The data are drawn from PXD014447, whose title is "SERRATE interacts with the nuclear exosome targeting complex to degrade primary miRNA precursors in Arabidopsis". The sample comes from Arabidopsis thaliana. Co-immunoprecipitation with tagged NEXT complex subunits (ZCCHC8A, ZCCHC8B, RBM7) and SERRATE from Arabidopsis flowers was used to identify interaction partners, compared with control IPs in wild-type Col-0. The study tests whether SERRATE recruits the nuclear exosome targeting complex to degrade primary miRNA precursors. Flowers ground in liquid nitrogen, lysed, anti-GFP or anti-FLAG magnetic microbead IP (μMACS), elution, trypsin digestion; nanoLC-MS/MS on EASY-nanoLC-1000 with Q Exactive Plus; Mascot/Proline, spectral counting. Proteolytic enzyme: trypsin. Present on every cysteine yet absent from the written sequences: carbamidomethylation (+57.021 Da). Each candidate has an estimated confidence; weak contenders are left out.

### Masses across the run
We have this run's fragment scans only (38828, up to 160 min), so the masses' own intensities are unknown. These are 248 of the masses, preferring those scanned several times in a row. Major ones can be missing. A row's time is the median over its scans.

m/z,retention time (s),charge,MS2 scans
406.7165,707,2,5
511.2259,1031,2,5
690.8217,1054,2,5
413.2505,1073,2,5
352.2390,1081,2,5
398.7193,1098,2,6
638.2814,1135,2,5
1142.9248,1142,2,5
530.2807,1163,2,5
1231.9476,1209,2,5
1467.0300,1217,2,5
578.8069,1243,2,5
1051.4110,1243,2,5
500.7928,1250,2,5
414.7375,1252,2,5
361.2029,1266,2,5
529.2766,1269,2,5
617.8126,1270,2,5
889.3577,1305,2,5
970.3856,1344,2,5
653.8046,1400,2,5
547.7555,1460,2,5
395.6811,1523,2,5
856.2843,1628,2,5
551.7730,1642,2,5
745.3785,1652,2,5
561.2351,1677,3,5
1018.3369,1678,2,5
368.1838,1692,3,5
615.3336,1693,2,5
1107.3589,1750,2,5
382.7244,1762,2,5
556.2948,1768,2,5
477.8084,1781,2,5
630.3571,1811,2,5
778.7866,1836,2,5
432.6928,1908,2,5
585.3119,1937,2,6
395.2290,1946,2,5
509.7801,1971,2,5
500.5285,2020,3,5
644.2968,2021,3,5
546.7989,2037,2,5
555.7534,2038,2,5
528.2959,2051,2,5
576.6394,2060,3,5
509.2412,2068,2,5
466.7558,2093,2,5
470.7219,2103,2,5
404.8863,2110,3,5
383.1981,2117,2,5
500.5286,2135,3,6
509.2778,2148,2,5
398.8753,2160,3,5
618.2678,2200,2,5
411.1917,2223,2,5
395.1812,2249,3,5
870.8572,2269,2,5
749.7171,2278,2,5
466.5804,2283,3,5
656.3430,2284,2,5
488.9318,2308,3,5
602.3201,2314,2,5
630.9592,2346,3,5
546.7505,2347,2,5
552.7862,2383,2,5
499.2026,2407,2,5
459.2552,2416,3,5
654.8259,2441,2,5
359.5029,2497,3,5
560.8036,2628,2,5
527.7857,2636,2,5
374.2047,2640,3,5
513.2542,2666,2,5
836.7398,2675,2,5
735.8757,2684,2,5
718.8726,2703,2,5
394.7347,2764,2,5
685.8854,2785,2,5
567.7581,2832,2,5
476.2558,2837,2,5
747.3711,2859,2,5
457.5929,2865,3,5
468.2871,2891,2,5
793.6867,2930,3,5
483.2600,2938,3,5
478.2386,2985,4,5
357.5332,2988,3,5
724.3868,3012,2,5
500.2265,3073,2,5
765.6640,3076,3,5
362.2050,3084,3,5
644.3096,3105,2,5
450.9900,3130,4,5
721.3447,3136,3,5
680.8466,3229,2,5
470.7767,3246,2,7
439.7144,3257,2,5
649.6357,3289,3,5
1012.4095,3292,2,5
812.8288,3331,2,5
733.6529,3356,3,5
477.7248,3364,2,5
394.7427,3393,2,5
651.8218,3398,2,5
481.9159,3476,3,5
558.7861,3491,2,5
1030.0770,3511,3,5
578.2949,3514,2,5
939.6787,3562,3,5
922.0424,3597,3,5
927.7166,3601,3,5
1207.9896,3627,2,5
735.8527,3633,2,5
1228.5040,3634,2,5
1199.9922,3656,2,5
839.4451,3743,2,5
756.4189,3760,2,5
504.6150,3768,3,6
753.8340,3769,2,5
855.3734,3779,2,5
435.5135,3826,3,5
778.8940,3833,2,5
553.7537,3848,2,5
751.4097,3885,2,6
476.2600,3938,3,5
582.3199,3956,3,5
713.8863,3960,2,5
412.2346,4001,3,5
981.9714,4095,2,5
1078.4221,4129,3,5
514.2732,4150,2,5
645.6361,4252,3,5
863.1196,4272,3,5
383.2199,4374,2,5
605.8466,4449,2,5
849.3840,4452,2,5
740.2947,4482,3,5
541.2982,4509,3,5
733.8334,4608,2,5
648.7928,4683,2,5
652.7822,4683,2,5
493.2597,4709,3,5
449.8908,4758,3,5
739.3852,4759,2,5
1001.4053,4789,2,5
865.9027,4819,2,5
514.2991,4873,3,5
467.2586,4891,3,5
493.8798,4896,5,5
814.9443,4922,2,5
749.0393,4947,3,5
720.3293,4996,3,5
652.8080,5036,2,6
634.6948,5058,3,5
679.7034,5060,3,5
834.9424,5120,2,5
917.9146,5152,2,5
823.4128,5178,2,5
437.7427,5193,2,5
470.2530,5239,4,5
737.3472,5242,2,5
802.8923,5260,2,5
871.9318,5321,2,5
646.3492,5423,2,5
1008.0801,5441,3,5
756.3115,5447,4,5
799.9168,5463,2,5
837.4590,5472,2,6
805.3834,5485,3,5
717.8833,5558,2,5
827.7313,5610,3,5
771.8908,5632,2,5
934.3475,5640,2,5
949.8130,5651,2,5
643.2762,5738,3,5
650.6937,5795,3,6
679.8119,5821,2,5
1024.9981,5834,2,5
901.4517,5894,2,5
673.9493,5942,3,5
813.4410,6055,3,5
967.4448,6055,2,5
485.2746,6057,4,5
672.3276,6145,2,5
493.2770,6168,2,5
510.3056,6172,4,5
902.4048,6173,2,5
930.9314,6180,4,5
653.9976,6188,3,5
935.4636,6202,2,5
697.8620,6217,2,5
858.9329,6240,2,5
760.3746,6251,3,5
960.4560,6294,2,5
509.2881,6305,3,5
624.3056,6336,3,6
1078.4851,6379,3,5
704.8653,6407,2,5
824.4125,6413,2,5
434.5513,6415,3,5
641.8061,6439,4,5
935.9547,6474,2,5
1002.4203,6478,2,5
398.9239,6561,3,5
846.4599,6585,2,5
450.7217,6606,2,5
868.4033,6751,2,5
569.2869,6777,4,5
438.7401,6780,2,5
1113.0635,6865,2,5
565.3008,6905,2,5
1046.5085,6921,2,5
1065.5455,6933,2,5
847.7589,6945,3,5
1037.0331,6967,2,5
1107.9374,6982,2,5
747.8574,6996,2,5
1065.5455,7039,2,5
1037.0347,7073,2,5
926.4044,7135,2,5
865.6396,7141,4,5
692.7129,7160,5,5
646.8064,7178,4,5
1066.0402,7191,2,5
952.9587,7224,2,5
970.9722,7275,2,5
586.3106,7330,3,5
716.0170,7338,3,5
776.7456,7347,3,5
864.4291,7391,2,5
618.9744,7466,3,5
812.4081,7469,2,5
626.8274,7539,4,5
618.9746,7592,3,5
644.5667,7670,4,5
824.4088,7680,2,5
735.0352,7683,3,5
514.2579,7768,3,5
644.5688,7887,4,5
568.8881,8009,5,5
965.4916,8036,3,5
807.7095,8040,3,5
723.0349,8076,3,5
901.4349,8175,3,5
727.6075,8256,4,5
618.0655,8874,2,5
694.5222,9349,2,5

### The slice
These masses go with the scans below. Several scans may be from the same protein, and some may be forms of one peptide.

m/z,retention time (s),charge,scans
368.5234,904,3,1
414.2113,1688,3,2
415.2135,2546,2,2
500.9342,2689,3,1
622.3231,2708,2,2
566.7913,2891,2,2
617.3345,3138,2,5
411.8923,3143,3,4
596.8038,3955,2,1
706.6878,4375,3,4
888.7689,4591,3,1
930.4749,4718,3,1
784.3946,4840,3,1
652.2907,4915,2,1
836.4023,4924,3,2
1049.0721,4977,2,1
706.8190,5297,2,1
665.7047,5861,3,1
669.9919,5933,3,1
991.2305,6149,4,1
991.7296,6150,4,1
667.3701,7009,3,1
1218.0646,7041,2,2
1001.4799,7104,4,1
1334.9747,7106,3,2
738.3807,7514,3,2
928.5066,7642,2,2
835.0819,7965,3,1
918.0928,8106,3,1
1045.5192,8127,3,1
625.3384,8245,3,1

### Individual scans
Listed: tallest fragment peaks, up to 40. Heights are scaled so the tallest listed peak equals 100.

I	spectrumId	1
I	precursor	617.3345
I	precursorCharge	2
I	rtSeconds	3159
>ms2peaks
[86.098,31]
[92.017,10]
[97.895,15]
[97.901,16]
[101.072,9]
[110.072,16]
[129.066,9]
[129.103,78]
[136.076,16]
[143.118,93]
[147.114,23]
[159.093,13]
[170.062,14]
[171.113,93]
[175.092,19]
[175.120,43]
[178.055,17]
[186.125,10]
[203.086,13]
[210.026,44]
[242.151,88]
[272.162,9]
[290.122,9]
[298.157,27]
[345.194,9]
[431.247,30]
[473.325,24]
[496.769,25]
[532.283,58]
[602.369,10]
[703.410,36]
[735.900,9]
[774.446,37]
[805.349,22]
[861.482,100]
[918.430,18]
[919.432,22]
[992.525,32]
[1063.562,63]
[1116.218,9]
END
Putative IDs:
- AVAMSATEGLKR, near certain, 99%
Protein: ATP synthase subunit beta, chloroplastic (atpB, P19366)
Ions assigned: 175.12 [y1], 473.33 [y4], 602.37 [y5], 703.41 [y6], 774.45 [y7], 861.48 [y8], 431.25 [y8++], 992.53 [y9], 496.77 [y9++], 1063.56 [y10], 532.28 [y10++], 171.11 [b2], 242.15 [b3], 143.12 [a2], 175.09 [int. AM-CO], 203.09 [int. AM], 86.10 [L/I immonium]

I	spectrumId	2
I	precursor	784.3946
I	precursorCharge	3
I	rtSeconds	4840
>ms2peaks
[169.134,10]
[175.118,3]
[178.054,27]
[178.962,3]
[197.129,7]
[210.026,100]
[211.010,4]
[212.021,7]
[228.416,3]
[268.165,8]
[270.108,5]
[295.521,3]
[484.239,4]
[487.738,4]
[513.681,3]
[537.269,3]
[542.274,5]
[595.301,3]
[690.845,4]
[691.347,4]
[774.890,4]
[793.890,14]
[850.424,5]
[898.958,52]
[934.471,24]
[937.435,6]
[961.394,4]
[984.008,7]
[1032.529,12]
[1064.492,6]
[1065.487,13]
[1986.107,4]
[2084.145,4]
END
Putative IDs:
- ASEPVAPLPANDRVGYGGPPSGSR, very likely, 90%
Protein: DEAD-box ATP-dependent RNA helicase 37 (RH37, Q84W89)
Ions assigned: 175.12 [y1], 595.30 [y12++], 793.89 [y16++], 850.42 [y17++], 898.96 [y18++], 934.47 [y19++], 984.01 [y20++], 1032.53 [y21++], 484.24 [b5], 270.11 [b3-H2O], 537.27 [b6-H2O], 268.17 [int. PVA]

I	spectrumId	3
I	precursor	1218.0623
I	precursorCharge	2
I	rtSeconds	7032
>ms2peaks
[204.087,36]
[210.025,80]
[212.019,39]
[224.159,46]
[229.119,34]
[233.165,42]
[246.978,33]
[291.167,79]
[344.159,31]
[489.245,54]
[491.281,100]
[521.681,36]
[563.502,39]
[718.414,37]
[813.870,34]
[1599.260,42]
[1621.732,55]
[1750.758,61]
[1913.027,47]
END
Putative IDs:
- LFNNPVEEDDSDINDNISISGK, very likely, 90%
Protein: DExH-box ATP-dependent RNA helicase DExH14 (BRR2C, Q9FNQ1)
Ions assigned: 291.17 [y3], 491.28 [y5], 718.41 [y7], 1621.73 [y15], 1750.76 [y16], 489.25 [b4], 233.17 [a2], 229.12 [int. VE]

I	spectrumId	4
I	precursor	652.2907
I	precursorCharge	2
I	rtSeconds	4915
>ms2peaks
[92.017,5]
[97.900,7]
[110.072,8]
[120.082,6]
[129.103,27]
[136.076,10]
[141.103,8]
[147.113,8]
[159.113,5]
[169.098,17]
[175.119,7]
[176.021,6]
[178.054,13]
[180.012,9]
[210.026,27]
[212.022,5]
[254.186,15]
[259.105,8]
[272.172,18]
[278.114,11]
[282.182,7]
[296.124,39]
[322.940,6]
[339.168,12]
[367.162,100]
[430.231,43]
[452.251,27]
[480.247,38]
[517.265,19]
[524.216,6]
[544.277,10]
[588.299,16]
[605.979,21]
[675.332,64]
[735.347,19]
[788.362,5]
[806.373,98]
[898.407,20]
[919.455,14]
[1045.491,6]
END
Putative IDs:
- SGNFYCTELGR, very likely, 90%
Protein: DExH-box ATP-dependent RNA helicase DExH14 (BRR2C, Q9FNQ1)
Ions assigned: 175.12 [y1], 735.35 [y6], 898.41 [y7], 259.11 [b3], 120.08 [F immonium], 136.08 [Y immonium]

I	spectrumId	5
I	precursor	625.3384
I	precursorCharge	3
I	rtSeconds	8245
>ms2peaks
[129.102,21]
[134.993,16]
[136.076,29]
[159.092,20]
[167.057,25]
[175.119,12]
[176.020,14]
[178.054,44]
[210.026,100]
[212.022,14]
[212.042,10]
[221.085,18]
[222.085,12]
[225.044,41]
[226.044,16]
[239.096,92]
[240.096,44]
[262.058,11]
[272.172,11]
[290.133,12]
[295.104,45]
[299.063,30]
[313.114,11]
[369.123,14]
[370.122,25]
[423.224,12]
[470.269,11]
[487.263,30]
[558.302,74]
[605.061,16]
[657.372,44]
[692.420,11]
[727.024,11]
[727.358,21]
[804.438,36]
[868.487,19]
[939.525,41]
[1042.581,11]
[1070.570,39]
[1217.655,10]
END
Putative IDs:
- LGADRILEAMFVASQPR, near certain, 99%
Protein: Mediator of RNA polymerase II transcription subunit 27 (MED27, Q8RWM3)
Ions assigned: 175.12 [y1], 272.17 [y2], 487.26 [y4], 558.30 [y5], 657.37 [y6], 804.44 [y7], 868.49 [b8], 939.53 [b9], 470.27 [b9++], 1070.57 [b10], 1217.66 [b11], 1042.58 [a10]

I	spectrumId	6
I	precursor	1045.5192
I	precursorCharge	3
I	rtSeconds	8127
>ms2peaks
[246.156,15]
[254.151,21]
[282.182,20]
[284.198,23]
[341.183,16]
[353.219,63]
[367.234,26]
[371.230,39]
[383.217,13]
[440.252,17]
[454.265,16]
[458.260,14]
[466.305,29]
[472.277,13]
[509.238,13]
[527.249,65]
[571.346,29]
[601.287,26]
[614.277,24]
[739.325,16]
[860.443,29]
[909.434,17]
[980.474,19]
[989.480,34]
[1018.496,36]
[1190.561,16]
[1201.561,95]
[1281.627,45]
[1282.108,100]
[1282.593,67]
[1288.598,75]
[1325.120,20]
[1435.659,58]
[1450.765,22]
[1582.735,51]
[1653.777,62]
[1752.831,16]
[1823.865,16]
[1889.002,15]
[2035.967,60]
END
Putative IDs:
- AIVSLSPAGSVDPDAVAFFSPDEGGSYLHAR via the M+2 peak, near certain, 99%
Protein: Mediator of RNA polymerase II transcription subunit 27 (MED27, Q8RWM3)
Ions assigned: 246.16 [y2], 383.22 [y3], 860.44 [y8], 989.48 [y9], 1201.56 [y11], 601.29 [y11++], 1288.60 [y12], 1435.66 [y13], 1582.74 [y14], 1653.78 [y15], 1752.83 [y16], 1823.87 [y17], 2035.97 [y19], 1018.50 [y19++], 1325.12 [y26++], 284.20 [b3], 371.23 [b4], 571.35 [b6], 353.22 [b4-H2O], 466.31 [b5-H2O], 527.25 [int. PAGSVD]

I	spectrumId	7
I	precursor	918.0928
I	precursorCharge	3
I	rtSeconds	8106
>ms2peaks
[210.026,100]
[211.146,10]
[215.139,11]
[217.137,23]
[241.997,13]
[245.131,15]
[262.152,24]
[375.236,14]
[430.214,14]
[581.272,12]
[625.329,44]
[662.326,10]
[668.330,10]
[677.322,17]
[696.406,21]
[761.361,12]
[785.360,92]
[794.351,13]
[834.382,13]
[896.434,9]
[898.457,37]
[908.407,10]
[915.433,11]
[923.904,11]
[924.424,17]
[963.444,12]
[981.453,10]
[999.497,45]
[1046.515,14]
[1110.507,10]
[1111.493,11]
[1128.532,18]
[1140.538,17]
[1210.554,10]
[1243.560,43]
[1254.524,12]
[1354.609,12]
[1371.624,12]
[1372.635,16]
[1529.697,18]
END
Putative IDs:
- LMANPAYYGLEGTQDETICSYLSR, near certain, 99%
Protein: DExH-box ATP-dependent RNA helicase DExH14 (BRR2C, Q9FNQ1)
Ions assigned: 262.15 [y2], 375.24 [y3], 625.33 [y5], 785.36 [y6], 898.46 [y7], 999.50 [y8], 1128.53 [y9], 1243.56 [y10], 1371.62 [y11], 1529.70 [y13], 245.13 [b2], 430.21 [b4], 761.36 [b7], 924.42 [b8], 981.45 [b9], 1110.51 [y9-H2O], 1111.49 [y9-NH3], 1354.61 [y11-NH3], 677.32 [y11-H2O++], 1210.55 [y21-NH3++], 581.27 [b6-NH3], 963.44 [b9-H2O], 217.14 [a2], 896.43 [a8], 215.14 [int. TI], 1372.64 [y11 isotope]

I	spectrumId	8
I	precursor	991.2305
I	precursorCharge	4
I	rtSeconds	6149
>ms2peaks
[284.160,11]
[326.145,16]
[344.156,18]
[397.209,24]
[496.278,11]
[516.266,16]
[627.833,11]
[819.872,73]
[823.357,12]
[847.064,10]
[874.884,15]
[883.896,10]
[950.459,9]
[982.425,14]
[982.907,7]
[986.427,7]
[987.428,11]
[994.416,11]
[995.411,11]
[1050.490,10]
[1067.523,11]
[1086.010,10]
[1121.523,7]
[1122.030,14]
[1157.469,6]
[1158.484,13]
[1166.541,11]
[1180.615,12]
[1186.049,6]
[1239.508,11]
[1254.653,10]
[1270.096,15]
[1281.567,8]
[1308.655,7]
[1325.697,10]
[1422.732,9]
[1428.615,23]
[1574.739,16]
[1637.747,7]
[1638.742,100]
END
Putative IDs:
- MQTLHQSQLLQNPAEAANNQSESDAPPKQVAQAMER via the M+1 peak, very likely, 90%
Protein: Mediator of RNA polymerase II transcription subunit 27 (MED27, Q8RWM3)
Ions assigned: 1254.65 [y11], 627.83 [y11++], 1325.70 [y12], 1050.49 [y19++], 1086.01 [y20++], 1121.52 [y21++], 1186.05 [y22++], 1270.10 [y24++], 847.06 [y24+++], 1067.52 [b9], 1180.62 [b10], 1308.66 [b11], 1422.73 [b12], 326.15 [int. QSQ-H2O], 344.16 [int. QSQ], 1122.03 [y21++ isotope]

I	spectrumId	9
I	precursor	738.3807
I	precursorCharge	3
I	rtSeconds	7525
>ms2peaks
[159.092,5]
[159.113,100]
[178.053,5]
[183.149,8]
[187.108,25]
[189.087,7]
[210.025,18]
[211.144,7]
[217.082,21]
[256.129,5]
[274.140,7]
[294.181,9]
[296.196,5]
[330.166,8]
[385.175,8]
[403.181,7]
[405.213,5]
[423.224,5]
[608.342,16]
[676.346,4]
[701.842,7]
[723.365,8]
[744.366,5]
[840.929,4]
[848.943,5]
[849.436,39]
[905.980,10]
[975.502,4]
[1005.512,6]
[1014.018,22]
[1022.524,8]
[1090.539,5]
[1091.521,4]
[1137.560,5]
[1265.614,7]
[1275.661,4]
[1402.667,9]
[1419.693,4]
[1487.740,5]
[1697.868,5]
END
Putative IDs: unidentified

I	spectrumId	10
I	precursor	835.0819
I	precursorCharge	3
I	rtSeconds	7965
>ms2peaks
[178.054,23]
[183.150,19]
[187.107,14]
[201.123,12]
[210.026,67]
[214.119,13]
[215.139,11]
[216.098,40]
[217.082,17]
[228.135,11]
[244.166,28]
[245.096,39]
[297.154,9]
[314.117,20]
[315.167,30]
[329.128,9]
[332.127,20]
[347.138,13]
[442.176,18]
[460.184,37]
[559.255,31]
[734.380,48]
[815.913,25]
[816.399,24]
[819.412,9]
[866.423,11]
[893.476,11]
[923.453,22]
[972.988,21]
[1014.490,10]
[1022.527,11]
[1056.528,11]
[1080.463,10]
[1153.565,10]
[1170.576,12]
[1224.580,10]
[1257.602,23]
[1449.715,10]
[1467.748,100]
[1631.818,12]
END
Putative IDs:
- [Acetyl]-AMSQVVNTYPLSNYSFGTKEPK, very likely, 90%
Protein: Pre-mRNA cleavage factor Im 25 kDa subunit 2 (CFIS2, Q8GXS3)
Ions assigned: 244.17 [y2], 187.11 [y3++], 893.48 [y8], 1056.53 [y9], 1170.58 [y10], 1257.60 [y11], 1467.75 [y13], 734.38 [y13++], 815.91 [y14++], 866.42 [y15++], 923.45 [y16++], 972.99 [y17++], 1022.53 [y18++], 245.10 [b2], 332.13 [b3], 460.18 [b4], 559.26 [b5], 1153.57 [y10-NH3], 1449.72 [y13-H2O], 314.12 [b3-H2O], 442.18 [b4-H2O], 201.12 [int. LS], 214.12 [int. VN], 216.10 [int. SQ], 228.14 [int. QV], 297.15 [int. SQV-H2O], 315.17 [int. SQV], 329.13 [int. MSQ-H2O], 347.14 [int. MSQ]

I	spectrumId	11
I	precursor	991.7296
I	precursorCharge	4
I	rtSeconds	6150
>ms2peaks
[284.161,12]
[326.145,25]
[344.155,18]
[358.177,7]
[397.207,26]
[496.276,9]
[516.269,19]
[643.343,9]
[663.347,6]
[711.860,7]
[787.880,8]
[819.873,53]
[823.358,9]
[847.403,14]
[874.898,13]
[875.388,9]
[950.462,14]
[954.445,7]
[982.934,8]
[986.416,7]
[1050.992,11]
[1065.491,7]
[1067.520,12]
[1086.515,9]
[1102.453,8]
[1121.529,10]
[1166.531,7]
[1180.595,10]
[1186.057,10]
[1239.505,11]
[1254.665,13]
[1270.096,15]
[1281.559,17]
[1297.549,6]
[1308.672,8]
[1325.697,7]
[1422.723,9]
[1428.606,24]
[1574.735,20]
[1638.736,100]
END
Putative IDs:
- MQTLHQSQLLQNPAEAANNQSESDAPPKQVAQAMER via the M+3 peak, very likely, 90%
Protein: Mediator of RNA polymerase II transcription subunit 27 (MED27, Q8RWM3)
Ions assigned: 1254.67 [y11], 1325.70 [y12], 663.35 [y12++], 1121.53 [y21++], 1186.06 [y22++], 1270.10 [y24++], 954.45 [b8], 1067.52 [b9], 1308.67 [b11], 1422.72 [b12], 711.86 [b12++]

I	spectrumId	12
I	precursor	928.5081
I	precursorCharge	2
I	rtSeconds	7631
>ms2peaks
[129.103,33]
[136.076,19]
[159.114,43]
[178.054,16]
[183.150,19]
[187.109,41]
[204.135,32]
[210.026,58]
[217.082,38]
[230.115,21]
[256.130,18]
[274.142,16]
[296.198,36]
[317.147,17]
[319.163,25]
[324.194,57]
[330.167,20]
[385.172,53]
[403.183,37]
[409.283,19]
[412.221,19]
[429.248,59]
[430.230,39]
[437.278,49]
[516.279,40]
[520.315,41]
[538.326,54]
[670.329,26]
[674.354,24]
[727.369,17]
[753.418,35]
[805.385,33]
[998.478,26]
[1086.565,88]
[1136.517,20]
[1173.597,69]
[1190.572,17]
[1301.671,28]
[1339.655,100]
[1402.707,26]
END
Putative IDs:
- QIVLTQSPAIMSASPGQK, very likely, 90%
Ions assigned: 429.25 [y4], 516.28 [y5], 674.35 [y7], 805.39 [y8], 1086.57 [y11], 1173.60 [y12], 1402.71 [y14], 129.10 [y1-H2O], 412.22 [y4-NH3], 324.19 [b3-NH3], 437.28 [b4-NH3], 538.33 [b5-NH3], 753.42 [b7-NH3], 230.12 [int. TQ], 256.13 [int. SPA], 317.15 [int. TQS], 430.23 [int. LTQS]

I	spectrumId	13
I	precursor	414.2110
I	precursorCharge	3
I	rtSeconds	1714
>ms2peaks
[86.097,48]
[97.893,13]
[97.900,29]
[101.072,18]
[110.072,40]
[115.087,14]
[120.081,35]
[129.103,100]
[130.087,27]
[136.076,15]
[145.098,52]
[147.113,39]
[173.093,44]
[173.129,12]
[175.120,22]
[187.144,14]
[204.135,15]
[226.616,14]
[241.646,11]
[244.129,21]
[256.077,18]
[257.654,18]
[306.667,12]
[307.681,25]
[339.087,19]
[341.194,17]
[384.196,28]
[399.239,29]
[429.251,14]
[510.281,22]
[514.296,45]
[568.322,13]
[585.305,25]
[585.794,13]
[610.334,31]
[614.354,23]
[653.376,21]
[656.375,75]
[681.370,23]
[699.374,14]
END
Putative IDs:
- AGRPQFDQHGK, near certain, 99%
Protein: DExH-box ATP-dependent RNA helicase DExH14 (BRR2C, Q9FNQ1)
Ions assigned: 147.11 [y1], 204.14 [y2], 341.19 [y3], 585.31 [y10++], 510.28 [b5], 129.10 [y1-H2O], 130.09 [y1-NH3], 226.62 [y4-NH3++], 101.07 [a2], 110.07 [H immonium], 120.08 [F immonium]

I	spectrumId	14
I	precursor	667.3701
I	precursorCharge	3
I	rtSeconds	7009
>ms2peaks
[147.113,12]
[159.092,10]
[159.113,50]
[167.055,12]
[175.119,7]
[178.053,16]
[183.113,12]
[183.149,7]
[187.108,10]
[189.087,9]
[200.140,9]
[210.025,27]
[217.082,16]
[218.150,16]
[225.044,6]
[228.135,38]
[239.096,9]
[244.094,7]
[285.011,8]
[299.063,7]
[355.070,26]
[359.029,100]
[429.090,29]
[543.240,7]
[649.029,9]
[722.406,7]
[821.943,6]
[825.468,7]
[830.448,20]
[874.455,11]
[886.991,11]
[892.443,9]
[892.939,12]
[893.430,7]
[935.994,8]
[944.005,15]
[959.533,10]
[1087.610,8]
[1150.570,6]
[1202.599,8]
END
Putative IDs:
- LNLSENELKDEGTILIAK, very likely, 90%
Protein: RAN GTPase-activating protein 1 (RANGAP1, Q9LE82)
Ions assigned: 147.11 [y1], 218.15 [y2], 959.53 [y9], 722.41 [y13++], 830.45 [y15++], 886.99 [y16++], 944.01 [y17++], 228.14 [b2], 821.94 [y15-NH3++], 200.14 [a2]

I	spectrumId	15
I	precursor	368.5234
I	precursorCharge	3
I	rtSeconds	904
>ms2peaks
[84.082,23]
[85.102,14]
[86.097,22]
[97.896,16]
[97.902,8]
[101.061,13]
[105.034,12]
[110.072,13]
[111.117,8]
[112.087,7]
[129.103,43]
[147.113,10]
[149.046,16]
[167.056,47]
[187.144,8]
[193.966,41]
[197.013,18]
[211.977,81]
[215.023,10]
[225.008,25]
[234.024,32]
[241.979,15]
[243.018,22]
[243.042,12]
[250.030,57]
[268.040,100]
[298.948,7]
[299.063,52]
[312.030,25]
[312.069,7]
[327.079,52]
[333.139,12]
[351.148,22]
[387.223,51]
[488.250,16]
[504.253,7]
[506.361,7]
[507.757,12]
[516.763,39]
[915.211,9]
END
Putative IDs:
- AGSDLRNQSR, very likely, 90%
Protein: Small ribosomal subunit protein uS4c (rps4, P56799)
Ions assigned: 504.25 [y4], 387.22 [y6++], 488.25 [y8++], 516.76 [y9++], 507.76 [y9-H2O++], 86.10 [L/I immonium], 112.09 [R-NH3 immonium]

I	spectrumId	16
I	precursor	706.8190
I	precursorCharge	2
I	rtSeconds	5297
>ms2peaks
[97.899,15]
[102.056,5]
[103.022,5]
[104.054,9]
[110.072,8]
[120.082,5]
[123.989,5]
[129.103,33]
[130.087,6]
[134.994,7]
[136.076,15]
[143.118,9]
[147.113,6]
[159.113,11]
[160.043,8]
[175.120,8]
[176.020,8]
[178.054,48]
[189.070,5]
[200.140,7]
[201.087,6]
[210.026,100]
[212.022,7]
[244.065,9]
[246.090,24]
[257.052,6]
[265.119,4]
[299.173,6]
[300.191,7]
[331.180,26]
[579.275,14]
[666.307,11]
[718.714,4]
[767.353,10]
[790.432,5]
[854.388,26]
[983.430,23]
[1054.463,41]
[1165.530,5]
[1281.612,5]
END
Putative IDs:
- MGGIAESTSPFCR, near certain, 99%
Protein: DNA-directed RNA polymerase subunit (AXX17_At3g52240, A0A178V7U2)
Ions assigned: 175.12 [y1], 579.28 [y4], 666.31 [y5], 767.35 [y6], 854.39 [y7], 983.43 [y8], 1054.46 [y9], 189.07 [b2], 246.09 [b3], 299.17 [int. GGIA], 102.06 [E immonium], 104.05 [M immonium], 120.08 [F immonium]

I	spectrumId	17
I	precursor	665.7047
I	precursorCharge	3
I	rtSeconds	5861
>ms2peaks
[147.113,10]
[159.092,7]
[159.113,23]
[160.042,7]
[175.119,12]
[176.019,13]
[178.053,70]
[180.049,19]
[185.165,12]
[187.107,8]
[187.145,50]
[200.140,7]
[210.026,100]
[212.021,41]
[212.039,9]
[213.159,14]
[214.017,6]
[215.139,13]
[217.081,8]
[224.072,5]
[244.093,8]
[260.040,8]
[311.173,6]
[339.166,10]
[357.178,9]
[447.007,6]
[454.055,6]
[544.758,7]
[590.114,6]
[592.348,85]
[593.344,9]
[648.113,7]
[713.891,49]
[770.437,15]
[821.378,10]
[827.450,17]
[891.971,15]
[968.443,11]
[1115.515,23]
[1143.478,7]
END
Putative IDs:
- VLENLGADPSNIRTQVIR, very likely, 90%
Protein: Chaperone protein ClpC1, chloroplastic (CLPC1, Q9FI56) (or a close relative)
Ions assigned: 175.12 [y1], 592.35 [y10++], 713.89 [y13++], 770.44 [y14++], 827.45 [y15++], 891.97 [y16++], 213.16 [b2], 185.17 [a2], 244.09 [int. GAD], 339.17 [int. LEN-H2O], 357.18 [int. LEN]

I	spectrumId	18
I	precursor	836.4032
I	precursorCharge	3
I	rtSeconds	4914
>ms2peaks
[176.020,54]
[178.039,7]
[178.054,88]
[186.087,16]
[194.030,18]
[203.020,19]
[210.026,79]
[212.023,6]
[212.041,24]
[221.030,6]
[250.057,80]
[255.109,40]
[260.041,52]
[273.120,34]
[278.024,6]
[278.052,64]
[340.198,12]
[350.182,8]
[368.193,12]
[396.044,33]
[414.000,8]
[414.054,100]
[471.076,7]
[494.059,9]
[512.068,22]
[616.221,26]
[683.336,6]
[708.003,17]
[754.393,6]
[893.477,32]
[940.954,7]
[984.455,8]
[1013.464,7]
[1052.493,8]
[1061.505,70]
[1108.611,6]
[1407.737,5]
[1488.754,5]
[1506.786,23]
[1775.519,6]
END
Putative IDs:
- ANSLPGSGSDDPTEASKPIFQSSSK, very likely, 90%
Protein: Mediator of RNA polymerase II transcription subunit 27 (MED27, Q8RWM3)
Ions assigned: 683.34 [y6], 893.48 [y8], 1108.61 [y10], 1506.79 [y14], 940.95 [y18++], 984.46 [y19++], 1061.51 [y21++], 186.09 [b2], 273.12 [b3], 1488.75 [y14-H2O], 1052.49 [y21-H2O++], 255.11 [b3-H2O], 368.19 [b4-H2O]

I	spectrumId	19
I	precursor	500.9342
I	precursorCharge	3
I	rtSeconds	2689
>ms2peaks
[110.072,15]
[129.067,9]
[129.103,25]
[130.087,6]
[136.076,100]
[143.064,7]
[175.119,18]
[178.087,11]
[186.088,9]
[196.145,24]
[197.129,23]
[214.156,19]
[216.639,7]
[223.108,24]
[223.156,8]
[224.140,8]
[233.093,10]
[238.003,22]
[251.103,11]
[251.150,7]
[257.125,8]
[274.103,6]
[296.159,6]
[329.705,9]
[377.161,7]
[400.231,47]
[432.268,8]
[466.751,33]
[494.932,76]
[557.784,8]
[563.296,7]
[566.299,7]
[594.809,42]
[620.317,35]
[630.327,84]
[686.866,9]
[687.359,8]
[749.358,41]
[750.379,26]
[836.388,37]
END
Putative IDs:
- QLAGQAGASAVDRTR, near certain, 99%
Protein: Mediator of RNA polymerase II transcription subunit 27 (MED27, Q8RWM3)
Ions assigned: 175.12 [y1], 432.27 [y3], 216.64 [y3++], 466.75 [y9++], 566.30 [y11++], 594.81 [y12++], 630.33 [y13++], 686.87 [y14++], 557.78 [y11-NH3++], 224.14 [b2-H2O], 296.16 [b3-NH3], 214.16 [a2], 494.93 [p-H2O+++], 257.13 [int. AGQ]

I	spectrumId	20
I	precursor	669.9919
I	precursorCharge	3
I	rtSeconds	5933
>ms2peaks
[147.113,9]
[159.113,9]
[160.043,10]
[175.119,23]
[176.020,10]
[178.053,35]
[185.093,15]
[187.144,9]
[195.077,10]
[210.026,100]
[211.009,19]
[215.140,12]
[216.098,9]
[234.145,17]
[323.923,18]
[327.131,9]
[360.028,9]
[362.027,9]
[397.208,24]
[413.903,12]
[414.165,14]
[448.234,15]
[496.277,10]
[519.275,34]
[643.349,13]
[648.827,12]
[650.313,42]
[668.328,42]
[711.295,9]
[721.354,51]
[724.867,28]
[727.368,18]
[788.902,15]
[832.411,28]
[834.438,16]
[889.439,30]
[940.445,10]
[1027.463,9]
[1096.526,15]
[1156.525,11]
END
Putative IDs:
- ETNSQLSREELAMAICR, near certain, 99%
Protein: DExH-box ATP-dependent RNA helicase DExH14 (BRR2C, Q9FNQ1)
Ions assigned: 175.12 [y1], 448.23 [y3], 519.28 [y4], 650.31 [y5], 721.35 [y6], 834.44 [y7], 668.33 [y11++], 724.87 [y12++], 788.90 [y13++], 832.41 [y14++], 889.44 [y15++], 327.13 [b3-H2O], 414.17 [b4-H2O], 1027.46 [b9-H2O], 1156.53 [b10-H2O], 216.10 [int. TN]

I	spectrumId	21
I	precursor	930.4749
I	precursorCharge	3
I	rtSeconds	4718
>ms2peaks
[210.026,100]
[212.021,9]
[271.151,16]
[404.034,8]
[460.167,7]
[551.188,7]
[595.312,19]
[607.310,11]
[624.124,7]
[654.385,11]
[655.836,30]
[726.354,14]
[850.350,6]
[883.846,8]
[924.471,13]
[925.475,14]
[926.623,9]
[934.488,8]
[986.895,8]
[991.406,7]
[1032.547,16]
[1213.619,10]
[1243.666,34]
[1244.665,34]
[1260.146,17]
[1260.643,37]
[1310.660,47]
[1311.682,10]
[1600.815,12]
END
Relative to scan 2, the neutral mass is about 438.24 Da heavier. The peaks in common include scan 2's y12++, y19++ and y21++.
Putative IDs:
- NRPAASEPVAPLPANDRVGYGGPPSGSR, toss-up, 60%
Protein: DEAD-box ATP-dependent RNA helicase 37 (RH37, Q84W89), if the peptide is right
Ions assigned: 595.31 [y12++], 934.49 [y19++], 1032.55 [y21++], 1260.15 [y26++], 271.15 [b2], 726.35 [b7], 1600.82 [b16], 925.48 [y19-H2O++], 924.47 [p-H2O+++], 1260.64 [y26++ isotope]

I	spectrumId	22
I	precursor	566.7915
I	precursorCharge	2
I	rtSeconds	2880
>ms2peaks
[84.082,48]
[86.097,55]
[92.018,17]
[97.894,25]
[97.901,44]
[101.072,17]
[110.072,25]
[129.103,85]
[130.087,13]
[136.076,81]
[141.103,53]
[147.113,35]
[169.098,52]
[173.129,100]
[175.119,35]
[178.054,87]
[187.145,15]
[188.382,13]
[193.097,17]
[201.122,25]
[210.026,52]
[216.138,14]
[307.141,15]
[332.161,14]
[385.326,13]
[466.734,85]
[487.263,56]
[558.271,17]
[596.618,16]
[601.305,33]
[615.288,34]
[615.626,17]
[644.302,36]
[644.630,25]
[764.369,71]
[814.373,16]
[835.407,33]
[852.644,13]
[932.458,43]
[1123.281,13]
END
Putative IDs:
- TVPAYNPSQR, near certain, 99%
Protein: Lariat debranching enzyme (DBR1, Q94K01)
Ions assigned: 175.12 [y1], 487.26 [y4], 601.31 [y5], 764.37 [y6], 835.41 [y7], 932.46 [y8], 466.73 [y8++], 201.12 [b2], 173.13 [a2], 332.16 [int. PAY], 101.07 [Q immonium], 136.08 [Y immonium]

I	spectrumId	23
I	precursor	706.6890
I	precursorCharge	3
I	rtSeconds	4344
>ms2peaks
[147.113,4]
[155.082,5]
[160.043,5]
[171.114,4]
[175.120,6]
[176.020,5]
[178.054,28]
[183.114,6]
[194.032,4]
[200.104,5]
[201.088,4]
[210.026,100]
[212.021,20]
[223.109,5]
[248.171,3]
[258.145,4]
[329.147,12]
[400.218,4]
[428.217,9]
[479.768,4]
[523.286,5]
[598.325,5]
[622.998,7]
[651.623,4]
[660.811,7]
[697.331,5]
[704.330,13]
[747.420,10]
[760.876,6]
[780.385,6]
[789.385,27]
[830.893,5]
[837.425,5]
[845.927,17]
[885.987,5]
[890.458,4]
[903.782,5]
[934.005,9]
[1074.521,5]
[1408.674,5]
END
Putative IDs:
- AGAEVIGISGDDSASHKAFASK, very likely, 90%
Protein: Peroxiredoxin Q, chloroplastic (PRXQ, Q9LU86)
Ions assigned: 147.11 [y1], 523.29 [y5], 660.81 [y13++], 704.33 [y14++], 760.88 [y15++], 789.39 [y16++], 845.93 [y17++], 200.10 [b3], 329.15 [b4], 428.22 [b5], 598.33 [b7], 780.39 [y16-H2O++], 837.43 [y17-NH3++], 400.22 [a5], 258.15 [int. GIS]

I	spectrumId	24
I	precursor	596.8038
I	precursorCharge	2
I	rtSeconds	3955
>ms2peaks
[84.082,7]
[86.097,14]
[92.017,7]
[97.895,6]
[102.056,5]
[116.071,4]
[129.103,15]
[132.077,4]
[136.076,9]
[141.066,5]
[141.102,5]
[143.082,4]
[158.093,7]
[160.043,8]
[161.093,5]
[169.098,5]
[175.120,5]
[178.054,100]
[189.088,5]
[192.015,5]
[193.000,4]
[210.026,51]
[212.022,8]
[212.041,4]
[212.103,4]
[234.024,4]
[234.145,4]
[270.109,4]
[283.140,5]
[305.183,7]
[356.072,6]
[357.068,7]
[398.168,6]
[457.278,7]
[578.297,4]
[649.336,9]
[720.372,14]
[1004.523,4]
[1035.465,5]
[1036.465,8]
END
Putative IDs:
- STGNLAACIASK, near certain, 99%
Protein: RAN GTPase-activating protein 1 (RANGAP1, Q9LE82)
Ions assigned: 234.15 [y2], 305.18 [y3], 578.30 [y5], 649.34 [y6], 720.37 [y7], 1004.52 [y10], 189.09 [b2], 129.10 [y1-H2O], 161.09 [a2], 84.08 [K-NH3 immonium], 86.10 [L/I immonium]

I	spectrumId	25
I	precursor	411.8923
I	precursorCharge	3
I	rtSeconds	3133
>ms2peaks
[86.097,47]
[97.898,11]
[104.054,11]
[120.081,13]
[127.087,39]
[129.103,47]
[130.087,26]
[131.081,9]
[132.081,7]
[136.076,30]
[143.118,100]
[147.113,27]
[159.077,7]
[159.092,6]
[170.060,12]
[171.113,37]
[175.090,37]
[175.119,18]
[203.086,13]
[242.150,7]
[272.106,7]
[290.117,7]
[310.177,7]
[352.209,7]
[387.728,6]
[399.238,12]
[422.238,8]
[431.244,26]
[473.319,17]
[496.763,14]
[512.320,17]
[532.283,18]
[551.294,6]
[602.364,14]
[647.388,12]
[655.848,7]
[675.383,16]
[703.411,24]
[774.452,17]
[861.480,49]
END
Same neutral mass as scan 1, in a different charge state and at about the same time. The peaks in common include scan 1's y4, y5, y6, y7, y8, y8++, y9++ and y10++.
Putative IDs:
- AVAMSATEGLKR, near certain, 99%
Protein: ATP synthase subunit beta, chloroplastic (atpB, P19366)
Ions assigned: 175.12 [y1], 473.32 [y4], 602.36 [y5], 703.41 [y6], 352.21 [y6++], 774.45 [y7], 387.73 [y7++], 861.48 [y8], 431.24 [y8++], 496.76 [y9++], 532.28 [y10++], 171.11 [b2], 242.15 [b3], 422.24 [y8-H2O++], 143.12 [a2], 131.08 [int. SA-CO], 159.08 [int. SA], 175.09 [int. AM-CO], 203.09 [int. AM], 272.11 [int. AMS-H2O], 290.12 [int. AMS], 86.10 [L/I immonium], 104.05 [M immonium]

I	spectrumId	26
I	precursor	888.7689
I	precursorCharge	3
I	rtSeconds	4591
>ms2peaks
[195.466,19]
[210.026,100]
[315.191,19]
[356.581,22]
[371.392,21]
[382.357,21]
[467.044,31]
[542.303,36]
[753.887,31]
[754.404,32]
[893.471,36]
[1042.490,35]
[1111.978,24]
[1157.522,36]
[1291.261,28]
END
Putative IDs:
- RANSLPGSGSDDPTEASKPIFQSSSK via the M+1 peak, toss-up, 60%
Protein: Mediator of RNA polymerase II transcription subunit 27 (MED27, Q8RWM3), if the peptide is right
Ions assigned: 893.47 [y8], 753.89 [y14++], 542.30 [b5], 1042.49 [b11], 1157.52 [b12]

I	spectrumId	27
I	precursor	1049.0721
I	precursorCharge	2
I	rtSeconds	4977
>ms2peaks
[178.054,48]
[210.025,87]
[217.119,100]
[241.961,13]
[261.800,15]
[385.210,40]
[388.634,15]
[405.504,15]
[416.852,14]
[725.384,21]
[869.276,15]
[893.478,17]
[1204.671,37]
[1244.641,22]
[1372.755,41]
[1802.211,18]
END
Putative IDs:
- LAKGPGGDVAPVAAPAPAATPAPT, toss-up, 60%
Protein: Large ribosomal subunit protein eL19x (RPL19A, Q9SRX2), if the peptide is right
Ions assigned: 217.12 [y2], 385.21 [y4], 725.38 [y8], 893.48 [y10], 1204.67 [b14], 1372.76 [b16]

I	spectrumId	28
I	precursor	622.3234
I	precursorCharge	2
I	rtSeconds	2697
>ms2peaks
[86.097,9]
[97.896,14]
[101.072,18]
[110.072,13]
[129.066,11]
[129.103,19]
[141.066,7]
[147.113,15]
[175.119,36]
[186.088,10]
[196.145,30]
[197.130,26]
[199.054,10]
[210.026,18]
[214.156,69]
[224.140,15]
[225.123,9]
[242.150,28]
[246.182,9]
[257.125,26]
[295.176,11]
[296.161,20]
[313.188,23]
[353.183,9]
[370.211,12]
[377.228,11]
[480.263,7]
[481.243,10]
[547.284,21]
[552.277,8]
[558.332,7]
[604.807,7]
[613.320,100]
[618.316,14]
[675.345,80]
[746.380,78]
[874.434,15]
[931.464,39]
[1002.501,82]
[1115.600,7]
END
Putative IDs:
- QLAGQAGASAVDR, near certain, 99%
Protein: Mediator of RNA polymerase II transcription subunit 27 (MED27, Q8RWM3)
Ions assigned: 175.12 [y1], 547.28 [y5], 618.32 [y6], 675.35 [y7], 746.38 [y8], 874.43 [y9], 931.46 [y10], 1002.50 [y11], 1115.60 [y12], 242.15 [b2], 313.19 [b3], 370.21 [b4], 224.14 [b2-H2O], 225.12 [b2-NH3], 295.18 [b3-H2O], 296.16 [b3-NH3], 353.18 [b4-NH3], 480.26 [b5-H2O], 481.24 [b5-NH3], 552.28 [b6-NH3], 101.07 [a1], 214.16 [a2], 613.32 [p-H2O++], 129.07 [int. AG], 186.09 [int. GQ], 257.13 [int. AGQ], 86.10 [L/I immonium]

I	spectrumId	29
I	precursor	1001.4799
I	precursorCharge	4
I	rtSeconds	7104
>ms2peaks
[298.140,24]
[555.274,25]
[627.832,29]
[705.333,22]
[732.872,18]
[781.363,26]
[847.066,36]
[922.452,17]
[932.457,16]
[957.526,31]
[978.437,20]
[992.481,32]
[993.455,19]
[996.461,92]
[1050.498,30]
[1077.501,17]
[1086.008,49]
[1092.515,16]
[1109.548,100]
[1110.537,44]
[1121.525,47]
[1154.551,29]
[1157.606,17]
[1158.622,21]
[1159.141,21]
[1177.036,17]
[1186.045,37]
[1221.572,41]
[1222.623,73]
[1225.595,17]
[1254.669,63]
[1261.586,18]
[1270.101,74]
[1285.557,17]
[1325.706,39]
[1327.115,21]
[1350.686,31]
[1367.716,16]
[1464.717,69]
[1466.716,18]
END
Putative IDs:
- [Acetyl]-MQTLHQSQLLQNPAEAANNQSESDAPPKQVAQAMER, very likely, 90%
Protein: Mediator of RNA polymerase II transcription subunit 27 (MED27, Q8RWM3)
Ions assigned: 705.33 [y6], 932.46 [y8], 1157.61 [y10], 1254.67 [y11], 627.83 [y11++], 1325.71 [y12], 993.46 [y18++], 1050.50 [y19++], 1086.01 [y20++], 1121.53 [y21++], 1186.05 [y22++], 1221.57 [y23++], 1270.10 [y24++], 847.07 [y24+++], 1327.12 [y25++], 781.36 [b6], 996.46 [b8], 1109.55 [b9], 555.27 [b9++], 1222.62 [b10], 1350.69 [b11], 1464.72 [b12], 732.87 [b12++], 1077.50 [y20-NH3++], 1177.04 [y22-H2O++], 1261.59 [y24-NH3++], 978.44 [b8-H2O], 1092.52 [b9-NH3], 298.14 [int. PAE]

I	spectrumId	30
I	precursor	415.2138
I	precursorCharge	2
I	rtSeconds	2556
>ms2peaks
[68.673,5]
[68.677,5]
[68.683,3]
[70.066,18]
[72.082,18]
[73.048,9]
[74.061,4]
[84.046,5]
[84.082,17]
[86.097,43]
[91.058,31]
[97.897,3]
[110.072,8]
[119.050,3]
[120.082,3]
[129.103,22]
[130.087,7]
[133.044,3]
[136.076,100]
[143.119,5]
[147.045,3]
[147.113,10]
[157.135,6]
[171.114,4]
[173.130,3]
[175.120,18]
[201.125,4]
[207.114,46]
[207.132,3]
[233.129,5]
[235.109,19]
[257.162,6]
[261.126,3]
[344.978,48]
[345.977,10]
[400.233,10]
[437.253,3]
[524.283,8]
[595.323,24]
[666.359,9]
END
Putative IDs:
- YAASYVR, near certain, 99%
Protein: Beta-D-xylosidase 1 (BXL1, Q9FGY1) (or a close relative)
Ions assigned: 175.12 [y1], 437.25 [y3], 524.28 [y4], 595.32 [y5], 666.36 [y6], 235.11 [b2], 257.16 [y2-NH3], 207.11 [a2], 72.08 [V immonium], 136.08 [Y immonium]

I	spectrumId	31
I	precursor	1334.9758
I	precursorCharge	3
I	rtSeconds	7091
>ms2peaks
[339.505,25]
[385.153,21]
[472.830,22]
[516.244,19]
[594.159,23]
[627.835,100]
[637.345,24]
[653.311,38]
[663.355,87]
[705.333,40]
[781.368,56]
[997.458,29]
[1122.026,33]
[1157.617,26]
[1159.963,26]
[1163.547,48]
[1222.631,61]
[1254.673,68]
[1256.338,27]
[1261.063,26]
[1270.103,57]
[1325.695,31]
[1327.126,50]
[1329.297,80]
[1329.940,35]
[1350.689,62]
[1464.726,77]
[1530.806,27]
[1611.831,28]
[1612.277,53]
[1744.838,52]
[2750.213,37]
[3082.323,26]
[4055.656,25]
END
The same neutral mass as scan 29, in a different charge state and at about the same time. Shared peaks include that scan's b12, y6, y10, y11, y11++, y12, y24++ and y25++.
Putative IDs:
- [Acetyl]-MQTLHQSQLLQNPAEAANNQSESDAPPKQVAQAMER, very likely, 90%
Protein: Mediator of RNA polymerase II transcription subunit 27 (MED27, Q8RWM3)
Ions assigned: 705.33 [y6], 1157.62 [y10], 1254.67 [y11], 627.84 [y11++], 1325.70 [y12], 663.36 [y12++], 1270.10 [y24++], 1327.13 [y25++], 516.24 [b4], 653.31 [b5], 781.37 [b6], 1222.63 [b10], 1350.69 [b11], 1464.73 [b12], 385.15 [b3-H2O], 1744.84 [b15-NH3], 1122.03 [b20-NH3++], 1329.30 [p-NH3+++]

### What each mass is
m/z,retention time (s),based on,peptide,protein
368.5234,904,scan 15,AGSDLRNQSR,rps4
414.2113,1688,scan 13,AGRPQFDQHGK,BRR2C
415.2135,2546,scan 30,YAASYVR,BXL1 (or a close relative)
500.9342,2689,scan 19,QLAGQAGASAVDRTR,MED27
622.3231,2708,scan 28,QLAGQAGASAVDR,MED27
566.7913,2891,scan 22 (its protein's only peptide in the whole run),TVPAYNPSQR,DBR1 (rests on one peptide)
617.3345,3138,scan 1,AVAMSATEGLKR,atpB
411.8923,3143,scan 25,AVAMSATEGLKR,atpB
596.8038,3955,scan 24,STGNLAACIASK,RANGAP1
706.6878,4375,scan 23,AGAEVIGISGDDSASHKAFASK,PRXQ
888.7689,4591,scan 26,RANSLPGSGSDDPTEASKPIFQSSSK via the M+1 peak (uncertain),"MED27, if the peptide is right"
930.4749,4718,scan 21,NRPAASEPVAPLPANDRVGYGGPPSGSR (uncertain),"RH37, if the peptide is right"
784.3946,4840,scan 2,ASEPVAPLPANDRVGYGGPPSGSR,RH37
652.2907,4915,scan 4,SGNFYCTELGR,BRR2C
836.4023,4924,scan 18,ANSLPGSGSDDPTEASKPIFQSSSK,MED27
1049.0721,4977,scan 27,LAKGPGGDVAPVAAPAPAATPAPT (uncertain),"RPL19A, if the peptide is right"
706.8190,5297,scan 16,MGGIAESTSPFCR,DNA-directed RNA polymerase subunit (A0A178V7U2)
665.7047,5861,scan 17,VLENLGADPSNIRTQVIR,CLPC1 (or a close relative)
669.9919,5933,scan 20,ETNSQLSREELAMAICR,BRR2C
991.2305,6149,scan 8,MQTLHQSQLLQNPAEAANNQSESDAPPKQVAQAMER via the M+1 peak,MED27
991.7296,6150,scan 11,MQTLHQSQLLQNPAEAANNQSESDAPPKQVAQAMER via the M+3 peak,MED27
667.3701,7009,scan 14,LNLSENELKDEGTILIAK,RANGAP1
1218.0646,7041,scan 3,LFNNPVEEDDSDINDNISISGK,BRR2C
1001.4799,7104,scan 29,[Acetyl]-MQTLHQSQLLQNPAEAANNQSESDAPPKQVAQAMER,MED27
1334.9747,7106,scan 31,[Acetyl]-MQTLHQSQLLQNPAEAANNQSESDAPPKQVAQAMER,MED27
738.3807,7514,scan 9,unlabelled,-
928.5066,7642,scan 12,QIVLTQSPAIMSASPGQK,-
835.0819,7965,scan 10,[Acetyl]-AMSQVVNTYPLSNYSFGTKEPK,CFIS2
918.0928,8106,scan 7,LMANPAYYGLEGTQDETICSYLSR,BRR2C
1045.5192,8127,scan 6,AIVSLSPAGSVDPDAVAFFSPDEGGSYLHAR via the M+2 peak,MED27
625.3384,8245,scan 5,LGADRILEAMFVASQPR,MED27

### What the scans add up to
- Scans 3, 4, 7, 13 and 20: 5 peptides of DExH-box ATP-dependent RNA helicase DExH14 (BRR2C, Q9FNQ1). These scans cover residues 167-188, 306-322, 1003-1013, 1719-1729 and 1792-1815 of its 2157 residues.
- Scans 5, 6, 8, 11, 18, 19, 28, 29 and 31: 6 peptides of Mediator of RNA polymerase II transcription subunit 27 (MED27, Q8RWM3). These scans cover residues 1-36, 49-65, 133-147, 225-249 and 275-305 of its 402 residues. Scan 26 may belong here too.
- Scans 14 and 24: 2 peptides of RAN GTPase-activating protein 1 (RANGAP1, Q9LE82). These scans cover residues 394-405 and 411-428 of its 535 residues.